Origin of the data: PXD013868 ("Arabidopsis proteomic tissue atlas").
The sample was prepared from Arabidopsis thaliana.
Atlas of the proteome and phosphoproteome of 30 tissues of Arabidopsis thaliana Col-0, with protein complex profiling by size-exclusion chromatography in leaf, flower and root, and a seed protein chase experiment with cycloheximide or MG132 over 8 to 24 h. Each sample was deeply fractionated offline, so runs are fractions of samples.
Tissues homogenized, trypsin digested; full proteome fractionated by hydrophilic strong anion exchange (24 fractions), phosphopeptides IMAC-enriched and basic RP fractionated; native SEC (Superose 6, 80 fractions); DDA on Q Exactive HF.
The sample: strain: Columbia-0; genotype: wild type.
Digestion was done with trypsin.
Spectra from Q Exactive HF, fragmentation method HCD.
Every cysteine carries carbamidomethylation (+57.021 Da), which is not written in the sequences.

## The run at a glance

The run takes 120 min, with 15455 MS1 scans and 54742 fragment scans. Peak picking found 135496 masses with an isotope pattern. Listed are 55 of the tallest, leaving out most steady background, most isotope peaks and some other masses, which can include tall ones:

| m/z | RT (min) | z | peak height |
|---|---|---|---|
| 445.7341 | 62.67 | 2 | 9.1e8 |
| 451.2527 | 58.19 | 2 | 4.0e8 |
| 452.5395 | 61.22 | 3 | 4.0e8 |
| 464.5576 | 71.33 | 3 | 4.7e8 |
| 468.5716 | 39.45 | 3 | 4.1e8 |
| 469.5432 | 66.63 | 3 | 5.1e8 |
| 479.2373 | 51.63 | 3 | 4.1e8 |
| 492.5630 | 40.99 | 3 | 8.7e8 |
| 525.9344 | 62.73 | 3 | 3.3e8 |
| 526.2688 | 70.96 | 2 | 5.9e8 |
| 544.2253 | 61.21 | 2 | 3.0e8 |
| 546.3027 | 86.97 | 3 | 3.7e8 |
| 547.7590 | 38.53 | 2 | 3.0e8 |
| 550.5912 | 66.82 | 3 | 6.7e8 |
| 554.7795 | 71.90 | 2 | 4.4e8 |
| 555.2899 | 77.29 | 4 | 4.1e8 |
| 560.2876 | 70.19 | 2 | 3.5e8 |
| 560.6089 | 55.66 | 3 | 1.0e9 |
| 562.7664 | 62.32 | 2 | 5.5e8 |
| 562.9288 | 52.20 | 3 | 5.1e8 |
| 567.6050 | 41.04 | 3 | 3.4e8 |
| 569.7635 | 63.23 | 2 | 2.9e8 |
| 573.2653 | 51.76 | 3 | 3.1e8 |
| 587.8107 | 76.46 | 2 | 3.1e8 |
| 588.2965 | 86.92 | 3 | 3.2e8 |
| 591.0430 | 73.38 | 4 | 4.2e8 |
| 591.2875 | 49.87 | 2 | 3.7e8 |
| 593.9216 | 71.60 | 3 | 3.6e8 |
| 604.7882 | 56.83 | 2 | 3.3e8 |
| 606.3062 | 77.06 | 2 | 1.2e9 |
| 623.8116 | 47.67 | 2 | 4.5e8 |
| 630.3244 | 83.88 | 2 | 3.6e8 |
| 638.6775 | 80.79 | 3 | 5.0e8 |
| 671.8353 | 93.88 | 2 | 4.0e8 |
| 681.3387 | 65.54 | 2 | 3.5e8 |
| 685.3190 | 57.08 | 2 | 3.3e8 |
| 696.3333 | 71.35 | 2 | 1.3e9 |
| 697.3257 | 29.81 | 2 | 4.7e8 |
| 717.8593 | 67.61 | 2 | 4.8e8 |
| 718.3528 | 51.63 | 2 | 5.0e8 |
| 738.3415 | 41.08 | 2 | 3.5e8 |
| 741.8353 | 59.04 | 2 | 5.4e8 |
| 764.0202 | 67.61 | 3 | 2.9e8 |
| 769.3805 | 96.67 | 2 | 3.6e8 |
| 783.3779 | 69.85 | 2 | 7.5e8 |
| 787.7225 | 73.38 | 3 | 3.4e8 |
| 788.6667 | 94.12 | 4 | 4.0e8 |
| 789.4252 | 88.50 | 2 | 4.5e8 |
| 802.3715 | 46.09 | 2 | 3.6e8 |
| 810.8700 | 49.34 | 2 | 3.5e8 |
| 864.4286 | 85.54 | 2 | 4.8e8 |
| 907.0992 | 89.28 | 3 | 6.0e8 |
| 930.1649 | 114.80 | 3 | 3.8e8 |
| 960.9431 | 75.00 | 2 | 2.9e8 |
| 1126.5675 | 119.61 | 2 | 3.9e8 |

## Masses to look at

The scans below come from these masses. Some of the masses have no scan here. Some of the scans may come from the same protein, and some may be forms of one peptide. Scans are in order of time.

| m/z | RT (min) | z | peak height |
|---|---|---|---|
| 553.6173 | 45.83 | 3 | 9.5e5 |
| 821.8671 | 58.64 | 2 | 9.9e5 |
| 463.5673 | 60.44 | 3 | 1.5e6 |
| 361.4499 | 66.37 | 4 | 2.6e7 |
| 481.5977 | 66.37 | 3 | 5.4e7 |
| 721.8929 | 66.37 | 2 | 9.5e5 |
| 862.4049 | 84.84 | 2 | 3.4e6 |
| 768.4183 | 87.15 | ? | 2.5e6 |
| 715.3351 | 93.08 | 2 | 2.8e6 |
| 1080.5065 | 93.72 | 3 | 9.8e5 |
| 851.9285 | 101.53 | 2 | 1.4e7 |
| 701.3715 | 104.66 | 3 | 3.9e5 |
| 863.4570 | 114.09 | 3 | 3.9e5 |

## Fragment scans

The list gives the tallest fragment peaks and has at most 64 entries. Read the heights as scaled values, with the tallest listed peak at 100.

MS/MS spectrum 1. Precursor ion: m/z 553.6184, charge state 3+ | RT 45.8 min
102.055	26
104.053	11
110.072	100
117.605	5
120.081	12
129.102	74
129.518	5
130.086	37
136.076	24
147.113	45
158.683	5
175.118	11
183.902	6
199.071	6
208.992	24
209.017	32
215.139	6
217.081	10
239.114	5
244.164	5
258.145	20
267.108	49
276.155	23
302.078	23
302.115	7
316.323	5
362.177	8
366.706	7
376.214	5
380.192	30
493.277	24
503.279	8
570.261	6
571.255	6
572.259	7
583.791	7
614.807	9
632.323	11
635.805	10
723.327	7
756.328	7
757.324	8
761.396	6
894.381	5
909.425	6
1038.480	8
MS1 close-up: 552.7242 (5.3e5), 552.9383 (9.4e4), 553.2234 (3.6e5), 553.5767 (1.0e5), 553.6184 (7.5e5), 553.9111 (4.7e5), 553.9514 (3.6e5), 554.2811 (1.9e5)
Fragment ions:
imm(E): 102.055
imm(H): 110.072
y1-H2O: 129.102
y1-NH3: 130.086
imm(Y): 136.076
y1: 147.113
a2: 239.114
y2-H2O: 258.145
b2: 267.108
y2: 276.155
b3-H2O: 362.177
b6-H2O++: 366.706
b3: 380.192
b4: 493.277
y4: 503.279
b9-NH3++: 570.261
y9++: 583.791
y5: 632.323
b10++: 635.805
y12++: 761.396
y7: 909.425
y8: 1038.480
Likeliest peptide: HEILKENYENLEK (confident)
Source protein: Striatin-like protein (At5g03060, Q9LYX9)

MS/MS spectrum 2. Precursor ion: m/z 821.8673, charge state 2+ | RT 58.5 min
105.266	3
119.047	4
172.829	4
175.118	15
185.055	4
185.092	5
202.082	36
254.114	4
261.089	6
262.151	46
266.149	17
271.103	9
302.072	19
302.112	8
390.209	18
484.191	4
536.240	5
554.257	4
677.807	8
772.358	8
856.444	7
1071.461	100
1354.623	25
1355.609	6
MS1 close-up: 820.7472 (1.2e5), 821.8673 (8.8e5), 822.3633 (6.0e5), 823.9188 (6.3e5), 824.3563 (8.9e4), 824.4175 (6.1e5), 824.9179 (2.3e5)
Fragment ions:
b2-NH3: 185.055
internal SP: 185.092
b2: 202.082
b3-H2O: 271.103
y9++: 536.240
b6-H2O: 554.257
y12++: 677.807
y6: 772.358
y9: 1071.461
y12: 1354.623
Likeliest peptide: NSSPSVPSDEDYAFK (probable)
Source protein: Protein ANTAGONIST OF LIKE HETEROCHROMATIN PROTEIN 1 (ALP1, Q94K49)

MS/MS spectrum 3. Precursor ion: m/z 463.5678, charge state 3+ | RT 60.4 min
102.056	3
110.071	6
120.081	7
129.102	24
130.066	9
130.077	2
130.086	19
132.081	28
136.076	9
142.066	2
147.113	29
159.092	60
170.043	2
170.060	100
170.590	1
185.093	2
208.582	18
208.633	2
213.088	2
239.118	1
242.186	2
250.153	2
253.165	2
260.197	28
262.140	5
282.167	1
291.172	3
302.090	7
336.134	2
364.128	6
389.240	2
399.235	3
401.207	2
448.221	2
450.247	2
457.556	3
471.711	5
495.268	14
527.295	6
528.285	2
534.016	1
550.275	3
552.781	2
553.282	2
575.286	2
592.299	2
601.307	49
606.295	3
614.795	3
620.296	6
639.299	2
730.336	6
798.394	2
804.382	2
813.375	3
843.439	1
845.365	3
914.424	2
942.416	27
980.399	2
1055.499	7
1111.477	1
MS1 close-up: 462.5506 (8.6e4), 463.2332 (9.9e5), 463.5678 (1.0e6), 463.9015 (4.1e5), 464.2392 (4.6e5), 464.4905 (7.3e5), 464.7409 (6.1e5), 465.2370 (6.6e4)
Fragment ions:
imm(E): 102.056
y1-H2O: 129.102
y1-NH3: 130.086
y1: 147.113
imm(W): 159.092
y2-H2O: 242.186
y2: 260.197
y3: 389.240
internal RIE: 399.235
y10+++: 401.207
prec-NH3+++: 457.556
y8++: 495.268
y9++: 552.781
y9++ M+1: 553.282
y10-H2O++: 592.299
y10++: 601.307
b9-NH3: 1111.477
Likeliest peptide: WPDSDRIEEIK with an M+1 precursor (confident)
Source protein: Protein ANTAGONIST OF LIKE HETEROCHROMATIN PROTEIN 1 (ALP1, Q94K49)

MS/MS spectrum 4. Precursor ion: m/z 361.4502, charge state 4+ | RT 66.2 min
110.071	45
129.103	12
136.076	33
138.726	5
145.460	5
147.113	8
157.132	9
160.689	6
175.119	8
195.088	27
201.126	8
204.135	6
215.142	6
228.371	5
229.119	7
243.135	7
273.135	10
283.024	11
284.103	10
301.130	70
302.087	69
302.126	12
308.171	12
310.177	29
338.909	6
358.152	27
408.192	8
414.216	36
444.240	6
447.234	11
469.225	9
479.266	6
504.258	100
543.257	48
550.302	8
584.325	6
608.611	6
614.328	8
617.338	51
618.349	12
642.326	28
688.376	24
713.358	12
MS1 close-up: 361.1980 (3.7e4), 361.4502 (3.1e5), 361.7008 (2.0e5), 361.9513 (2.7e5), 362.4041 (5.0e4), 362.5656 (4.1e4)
Fragment ions:
imm(H): 110.071
y1-H2O: 129.103
imm(Y): 136.076
y1: 147.113
internal GH: 195.088
internal EV: 229.119
internal LE: 243.135
internal YH-CO: 273.135
internal YH: 301.130
internal LGH: 308.171
y2: 310.177
internal GHY: 358.152
b3: 414.216
y3: 447.234
y4: 504.258
internal YHLE: 543.257
y5: 617.338
y6: 688.376
Likeliest peptide: LYHLEVALGHYK (confident)
Source protein: Glutathione S-transferase DHAR2 (DHAR2, Q9FRL8)

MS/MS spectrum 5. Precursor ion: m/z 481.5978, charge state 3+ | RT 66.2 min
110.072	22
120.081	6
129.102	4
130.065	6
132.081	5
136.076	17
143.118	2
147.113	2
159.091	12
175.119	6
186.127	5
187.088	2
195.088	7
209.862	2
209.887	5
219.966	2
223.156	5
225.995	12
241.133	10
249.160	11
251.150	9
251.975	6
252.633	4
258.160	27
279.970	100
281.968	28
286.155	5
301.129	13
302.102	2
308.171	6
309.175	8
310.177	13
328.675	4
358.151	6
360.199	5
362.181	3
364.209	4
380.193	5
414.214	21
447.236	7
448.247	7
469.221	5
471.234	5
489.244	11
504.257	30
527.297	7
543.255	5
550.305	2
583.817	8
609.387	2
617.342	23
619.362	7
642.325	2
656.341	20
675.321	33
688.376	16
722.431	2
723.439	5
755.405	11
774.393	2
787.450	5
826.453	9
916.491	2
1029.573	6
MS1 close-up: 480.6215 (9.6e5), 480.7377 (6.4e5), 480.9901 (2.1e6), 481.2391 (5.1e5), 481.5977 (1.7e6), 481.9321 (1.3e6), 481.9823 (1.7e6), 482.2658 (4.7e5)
The same neutral mass as scan 4, in a different charge state and at about the same time. Recurring here: that scan's b3, y1, y2, y3, y4, y5 and y6.
Fragment ions:
imm(H): 110.072
y1-H2O: 129.102
imm(Y): 136.076
y1: 147.113
a2: 249.160
y4++: 252.633
internal LGH: 308.171
y5++: 309.175
y2: 310.177
b5++: 328.675
internal GHY: 358.151
internal HLE-H2O: 362.181
internal HLE: 380.193
b3: 414.214
y3: 447.236
internal LGHY: 471.234
y4: 504.257
b4: 527.297
internal YHLE: 543.255
y10++: 583.817
y5: 617.342
b5: 656.341
y6: 688.376
b6: 755.405
y7: 787.450
b7: 826.453
y8: 916.491
y9: 1029.573
Likeliest peptide: LYHLEVALGHYK (confident)
Source protein: Glutathione S-transferase DHAR2 (DHAR2, Q9FRL8)

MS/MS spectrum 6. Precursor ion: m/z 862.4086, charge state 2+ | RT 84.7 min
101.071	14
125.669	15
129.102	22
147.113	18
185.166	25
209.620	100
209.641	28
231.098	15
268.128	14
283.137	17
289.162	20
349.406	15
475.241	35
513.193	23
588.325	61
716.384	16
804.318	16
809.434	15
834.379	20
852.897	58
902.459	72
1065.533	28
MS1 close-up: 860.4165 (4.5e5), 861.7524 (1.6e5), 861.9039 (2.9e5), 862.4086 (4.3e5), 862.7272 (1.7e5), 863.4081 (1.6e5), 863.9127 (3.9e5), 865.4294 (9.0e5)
Fragment ions:
a1: 101.071
b3-H2O: 283.137
y2: 289.162
y3: 475.241
b5-NH3: 513.193
y4: 588.325
y5: 716.384
b7-NH3: 804.318
prec-H2O++: 852.897
y6: 902.459
y7: 1065.533
Likeliest peptide: QTADNQYWQLWNR with an M+1 precursor (confident)
Source protein: Nuclear pore complex protein NUP214 (NUP214, F4I1T7)

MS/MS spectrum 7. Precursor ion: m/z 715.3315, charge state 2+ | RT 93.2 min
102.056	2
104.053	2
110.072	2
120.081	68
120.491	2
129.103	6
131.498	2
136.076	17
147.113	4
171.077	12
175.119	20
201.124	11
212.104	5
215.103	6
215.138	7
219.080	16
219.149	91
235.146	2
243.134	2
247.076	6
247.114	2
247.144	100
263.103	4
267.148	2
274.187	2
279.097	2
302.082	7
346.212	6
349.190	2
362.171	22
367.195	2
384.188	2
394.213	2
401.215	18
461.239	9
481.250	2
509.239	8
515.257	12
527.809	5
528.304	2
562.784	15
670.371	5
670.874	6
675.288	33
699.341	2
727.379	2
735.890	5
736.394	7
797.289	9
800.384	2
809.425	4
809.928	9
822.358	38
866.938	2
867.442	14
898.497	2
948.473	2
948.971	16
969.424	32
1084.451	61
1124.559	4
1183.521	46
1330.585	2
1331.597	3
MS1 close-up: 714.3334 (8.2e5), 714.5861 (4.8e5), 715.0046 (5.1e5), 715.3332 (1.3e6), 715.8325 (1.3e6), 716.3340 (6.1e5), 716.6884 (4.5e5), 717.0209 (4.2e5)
Fragment ions:
imm(E): 102.056
imm(F): 120.081
y1: 175.119
internal NP: 212.104
internal VD: 215.103
a2: 219.149
b2: 247.144
internal DF: 263.103
b3: 346.212
internal FVD: 362.171
y3-NH3: 384.188
y3: 401.215
b4: 461.239
internal FVDF: 509.239
y4: 515.257
y5: 675.288
y6: 822.358
y7: 969.424
y8: 1084.451
y9: 1183.521
y10: 1330.585
Likeliest peptide: VFVDFFCNPER (confident)
Source protein: AUGMIN subunit 3 (AUG3, Q0WQE7)

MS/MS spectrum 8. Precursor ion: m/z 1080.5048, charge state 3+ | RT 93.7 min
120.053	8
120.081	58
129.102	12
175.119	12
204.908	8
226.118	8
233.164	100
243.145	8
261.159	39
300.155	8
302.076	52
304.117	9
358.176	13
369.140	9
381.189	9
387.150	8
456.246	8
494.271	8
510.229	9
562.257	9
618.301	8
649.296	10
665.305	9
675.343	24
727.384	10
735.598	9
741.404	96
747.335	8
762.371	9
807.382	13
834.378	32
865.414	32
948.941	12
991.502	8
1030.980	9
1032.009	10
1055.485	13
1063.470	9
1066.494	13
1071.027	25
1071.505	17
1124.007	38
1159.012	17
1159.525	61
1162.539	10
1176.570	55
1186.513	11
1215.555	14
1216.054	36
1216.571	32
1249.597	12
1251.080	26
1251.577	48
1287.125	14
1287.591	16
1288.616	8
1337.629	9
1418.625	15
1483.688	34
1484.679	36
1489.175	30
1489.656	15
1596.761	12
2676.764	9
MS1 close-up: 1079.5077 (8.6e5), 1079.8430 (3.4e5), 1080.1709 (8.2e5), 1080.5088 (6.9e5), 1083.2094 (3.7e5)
Fragment ions:
imm(F): 120.081
y1: 175.119
a2: 233.164
b2-H2O: 243.145
b2: 261.159
internal IAD: 300.155
internal SDT: 304.117
y5: 618.301
b6: 665.305
y6: 747.335
b8: 807.382
y7: 834.378
b10: 991.502
y17++: 1030.980
y18++: 1066.494
y19++: 1124.007
y20++: 1159.525
y21++: 1216.054
y22++: 1251.577
y24++: 1337.629
y27++: 1489.175
Likeliest peptide: FISDTTAAIADAYN(+0.98)QTDSEFLKSENSQNR with an M+2 precursor (possible); FISDTTAAIADAYNQTDSEFLKSENSQNR with an M+3 precursor (unlikely); FISDTTAAIADAYNQ(+0.98)TDSEFLKSENSQNR with an M+2 precursor (unlikely)
Source protein: Probable protein phosphatase 2C 59 (WIN2, Q8RXV3)

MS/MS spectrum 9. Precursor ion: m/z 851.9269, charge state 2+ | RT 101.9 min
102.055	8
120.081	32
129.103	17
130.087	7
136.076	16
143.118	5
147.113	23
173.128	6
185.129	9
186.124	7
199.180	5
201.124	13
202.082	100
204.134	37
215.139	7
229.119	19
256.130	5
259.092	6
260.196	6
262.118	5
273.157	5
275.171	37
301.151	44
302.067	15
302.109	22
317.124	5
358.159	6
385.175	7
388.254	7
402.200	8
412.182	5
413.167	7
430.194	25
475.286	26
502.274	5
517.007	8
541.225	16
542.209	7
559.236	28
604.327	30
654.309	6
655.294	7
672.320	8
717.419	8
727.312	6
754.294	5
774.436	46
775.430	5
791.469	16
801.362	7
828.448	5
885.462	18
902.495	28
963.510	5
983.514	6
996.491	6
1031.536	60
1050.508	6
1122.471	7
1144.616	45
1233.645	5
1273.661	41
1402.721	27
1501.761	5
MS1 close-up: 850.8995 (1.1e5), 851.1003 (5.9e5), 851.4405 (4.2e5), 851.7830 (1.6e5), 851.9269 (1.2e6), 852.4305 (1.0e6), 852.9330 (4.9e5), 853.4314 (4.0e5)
Fragment ions:
imm(E): 102.055
y1-H2O: 129.103
y1-NH3: 130.087
y1: 147.113
internal SL-CO: 173.128
internal LA: 185.129
y2-H2O: 186.124
internal SL: 201.124
b2: 202.082
y2: 204.134
internal VE: 229.119
internal EE: 259.092
a3: 273.157
y3: 275.171
b3: 301.151
internal VEE: 358.159
y4: 388.254
a4: 402.200
b4-H2O: 412.182
b4-NH3: 413.167
b4: 430.194
y5: 475.286
b5-H2O: 541.225
b5-NH3: 542.209
b5: 559.236
y6: 604.327
b6-H2O: 654.309
b6-NH3: 655.294
b6: 672.320
y7: 717.419
y8: 774.436
b7: 801.362
y9-NH3: 885.462
y9: 902.495
y10: 1031.536
y11: 1144.616
y12: 1273.661
y13: 1402.721
y14: 1501.761
Likeliest peptide: SNVEELEQGLESLAGK (confident)
Source protein: Nuclear pore complex protein NUP214 (NUP214, F4I1T7)

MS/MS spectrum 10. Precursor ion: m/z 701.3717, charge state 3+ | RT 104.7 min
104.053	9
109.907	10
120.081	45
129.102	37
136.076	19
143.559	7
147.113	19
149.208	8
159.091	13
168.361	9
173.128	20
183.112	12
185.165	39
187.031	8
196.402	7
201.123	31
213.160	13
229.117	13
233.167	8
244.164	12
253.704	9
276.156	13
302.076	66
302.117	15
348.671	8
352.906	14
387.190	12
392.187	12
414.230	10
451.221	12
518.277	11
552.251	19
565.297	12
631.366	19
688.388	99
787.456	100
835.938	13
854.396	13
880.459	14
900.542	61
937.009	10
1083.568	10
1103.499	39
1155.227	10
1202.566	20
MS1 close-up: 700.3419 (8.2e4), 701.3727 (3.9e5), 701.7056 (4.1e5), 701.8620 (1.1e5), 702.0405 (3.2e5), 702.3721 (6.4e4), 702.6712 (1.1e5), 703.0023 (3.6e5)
Fragment ions:
y1-H2O: 129.102
y1: 147.113
imm(W): 159.091
internal VI-CO: 185.165
a2: 201.123
internal VI: 213.160
b2: 229.117
y2: 276.156
y3-H2O: 387.190
b4: 414.230
b8++: 451.221
y4: 518.277
b10++: 552.251
y5: 631.366
y6: 688.388
y7: 787.456
y15-H2O++: 835.938
y8: 900.542
b10: 1103.499
b11: 1202.566
Likeliest peptide: LDGKW(+15.99)VADSDVIVGLLEEK (likely)
Source protein: Glutathione S-transferase DHAR2 (DHAR2, Q9FRL8), if the peptide is right

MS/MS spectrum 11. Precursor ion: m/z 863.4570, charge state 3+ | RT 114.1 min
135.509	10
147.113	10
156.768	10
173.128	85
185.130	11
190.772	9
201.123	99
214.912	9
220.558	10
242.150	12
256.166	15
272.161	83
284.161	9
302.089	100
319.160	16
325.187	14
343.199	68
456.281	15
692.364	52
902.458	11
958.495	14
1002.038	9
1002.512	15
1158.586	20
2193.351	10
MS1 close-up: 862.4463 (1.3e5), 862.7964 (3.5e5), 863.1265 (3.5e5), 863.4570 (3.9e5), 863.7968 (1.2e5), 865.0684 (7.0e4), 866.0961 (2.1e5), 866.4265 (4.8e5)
Fragment ions:
y1: 147.113
a2: 173.128
internal LA: 185.130
b2: 201.123
internal LQ: 242.150
internal LAA: 256.166
b3: 272.161
y3: 319.160
b4-H2O: 325.187
b4: 343.199
b5: 456.281
y6: 692.364
y17++: 958.495
y10: 1158.586
Likeliest peptide: SLAALQSLTSLETLSLEHPYLGDK with an M+2 precursor (possible); SLAALQ(+0.98)SLTSLETLSLEHPYLGDK with an M+1 precursor (unlikely)
Source protein: Leucine-rich repeat (LRR) family protein (At4g23830, Q8L4C7)

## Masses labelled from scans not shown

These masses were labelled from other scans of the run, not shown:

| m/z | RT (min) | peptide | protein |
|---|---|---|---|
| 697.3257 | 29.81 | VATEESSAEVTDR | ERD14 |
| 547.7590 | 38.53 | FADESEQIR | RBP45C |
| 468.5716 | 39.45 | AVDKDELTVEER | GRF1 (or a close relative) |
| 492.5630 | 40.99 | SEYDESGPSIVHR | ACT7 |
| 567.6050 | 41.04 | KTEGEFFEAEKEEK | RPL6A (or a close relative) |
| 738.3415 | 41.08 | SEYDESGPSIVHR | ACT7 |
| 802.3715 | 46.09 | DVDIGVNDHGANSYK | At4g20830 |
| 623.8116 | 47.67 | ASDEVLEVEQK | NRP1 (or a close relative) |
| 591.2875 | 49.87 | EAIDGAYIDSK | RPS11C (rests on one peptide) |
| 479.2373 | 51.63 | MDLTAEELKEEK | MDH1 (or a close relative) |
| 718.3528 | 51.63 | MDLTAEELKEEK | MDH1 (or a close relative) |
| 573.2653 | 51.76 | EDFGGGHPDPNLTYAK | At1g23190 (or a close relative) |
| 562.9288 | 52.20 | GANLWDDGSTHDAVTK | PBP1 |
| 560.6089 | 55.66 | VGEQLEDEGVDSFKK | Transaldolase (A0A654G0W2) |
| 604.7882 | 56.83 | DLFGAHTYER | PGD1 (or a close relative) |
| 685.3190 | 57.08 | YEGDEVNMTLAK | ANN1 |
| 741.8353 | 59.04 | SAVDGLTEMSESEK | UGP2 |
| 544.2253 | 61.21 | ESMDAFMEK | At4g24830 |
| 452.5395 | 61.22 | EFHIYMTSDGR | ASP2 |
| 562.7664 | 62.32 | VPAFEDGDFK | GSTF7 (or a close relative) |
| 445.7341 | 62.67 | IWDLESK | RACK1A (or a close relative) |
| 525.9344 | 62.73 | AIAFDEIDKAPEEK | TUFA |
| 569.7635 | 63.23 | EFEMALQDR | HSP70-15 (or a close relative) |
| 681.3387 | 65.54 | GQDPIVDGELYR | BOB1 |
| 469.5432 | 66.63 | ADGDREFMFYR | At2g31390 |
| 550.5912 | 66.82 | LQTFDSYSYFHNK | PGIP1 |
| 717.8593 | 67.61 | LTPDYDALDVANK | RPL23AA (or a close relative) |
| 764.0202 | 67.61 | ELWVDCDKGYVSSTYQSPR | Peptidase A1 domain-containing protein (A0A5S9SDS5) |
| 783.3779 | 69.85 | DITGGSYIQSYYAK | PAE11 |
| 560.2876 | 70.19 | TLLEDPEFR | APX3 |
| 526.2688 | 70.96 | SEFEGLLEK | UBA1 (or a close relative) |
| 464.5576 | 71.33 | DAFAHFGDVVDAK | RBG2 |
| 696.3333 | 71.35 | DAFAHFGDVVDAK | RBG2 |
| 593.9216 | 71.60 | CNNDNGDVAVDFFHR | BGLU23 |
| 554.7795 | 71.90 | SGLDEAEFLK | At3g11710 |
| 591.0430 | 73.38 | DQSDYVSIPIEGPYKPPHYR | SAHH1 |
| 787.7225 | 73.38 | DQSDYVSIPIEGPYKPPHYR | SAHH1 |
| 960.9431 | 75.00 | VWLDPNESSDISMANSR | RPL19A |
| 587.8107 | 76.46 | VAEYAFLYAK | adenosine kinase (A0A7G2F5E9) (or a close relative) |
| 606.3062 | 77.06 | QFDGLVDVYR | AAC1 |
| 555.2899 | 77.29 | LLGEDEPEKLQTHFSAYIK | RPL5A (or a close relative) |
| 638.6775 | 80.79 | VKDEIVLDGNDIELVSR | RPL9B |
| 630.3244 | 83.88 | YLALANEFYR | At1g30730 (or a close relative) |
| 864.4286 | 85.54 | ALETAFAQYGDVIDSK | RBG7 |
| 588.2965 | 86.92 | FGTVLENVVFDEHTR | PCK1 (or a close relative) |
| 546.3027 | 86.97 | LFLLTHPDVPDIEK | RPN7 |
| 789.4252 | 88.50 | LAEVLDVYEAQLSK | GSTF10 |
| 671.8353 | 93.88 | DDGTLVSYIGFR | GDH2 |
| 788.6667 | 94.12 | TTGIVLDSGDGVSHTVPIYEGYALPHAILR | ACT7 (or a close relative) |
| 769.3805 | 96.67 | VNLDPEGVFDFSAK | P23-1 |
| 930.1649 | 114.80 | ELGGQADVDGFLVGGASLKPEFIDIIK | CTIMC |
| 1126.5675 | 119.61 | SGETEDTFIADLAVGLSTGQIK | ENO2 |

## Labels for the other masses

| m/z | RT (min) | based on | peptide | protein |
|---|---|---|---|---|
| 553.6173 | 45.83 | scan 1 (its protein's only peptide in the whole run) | HEILKENYENLEK | Striatin-like protein (Q9LYX9) (rests on one peptide) |
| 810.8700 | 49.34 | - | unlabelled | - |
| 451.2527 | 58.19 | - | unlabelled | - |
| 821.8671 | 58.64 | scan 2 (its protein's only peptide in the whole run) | NSSPSVPSDEDYAFK | ALP1 (rests on one peptide) |
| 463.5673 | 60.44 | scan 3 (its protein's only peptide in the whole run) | WPDSDRIEEIK with an M+1 precursor | ALP1 (rests on one peptide) |
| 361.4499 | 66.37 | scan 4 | LYHLEVALGHYK | DHAR2 |
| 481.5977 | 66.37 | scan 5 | LYHLEVALGHYK | DHAR2 |
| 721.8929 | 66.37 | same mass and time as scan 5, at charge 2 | LYHLEVALGHYK | DHAR2 |
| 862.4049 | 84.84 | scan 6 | QTADNQYWQLWNR with an M+1 precursor | NUP214 |
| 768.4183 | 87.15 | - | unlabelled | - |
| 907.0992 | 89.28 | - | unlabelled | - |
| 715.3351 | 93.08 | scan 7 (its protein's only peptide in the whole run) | VFVDFFCNPER | AUG3 (rests on one peptide) |
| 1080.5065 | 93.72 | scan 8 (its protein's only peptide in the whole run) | FISDTTAAIADAYN(+0.98)QTDSEFLKSENSQNR with an M+2 precursor (uncertain) | WIN2 (rests on one peptide) |
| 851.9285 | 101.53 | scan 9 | SNVEELEQGLESLAGK | NUP214 |
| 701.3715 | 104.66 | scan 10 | LDGKW(+15.99)VADSDVIVGLLEEK (uncertain) | DHAR2, if the peptide is right |
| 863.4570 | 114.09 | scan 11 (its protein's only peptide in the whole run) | SLAALQSLTSLETLSLEHPYLGDK with an M+2 precursor (uncertain) | Leucine-rich repeat (LRR) family protein (Q8L4C7) (rests on one peptide) |

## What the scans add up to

- Scans 2 and 3: 2 peptides of Protein ANTAGONIST OF LIKE HETEROCHROMATIN PROTEIN 1 (ALP1, Q94K49). These scans cover residues 52-66 and 157-167 of its 396 residues.
- Scans 6 and 9: 2 peptides of Nuclear pore complex protein NUP214 (NUP214, F4I1T7). These scans cover residues 764-779 and 817-829 of its 1819 residues.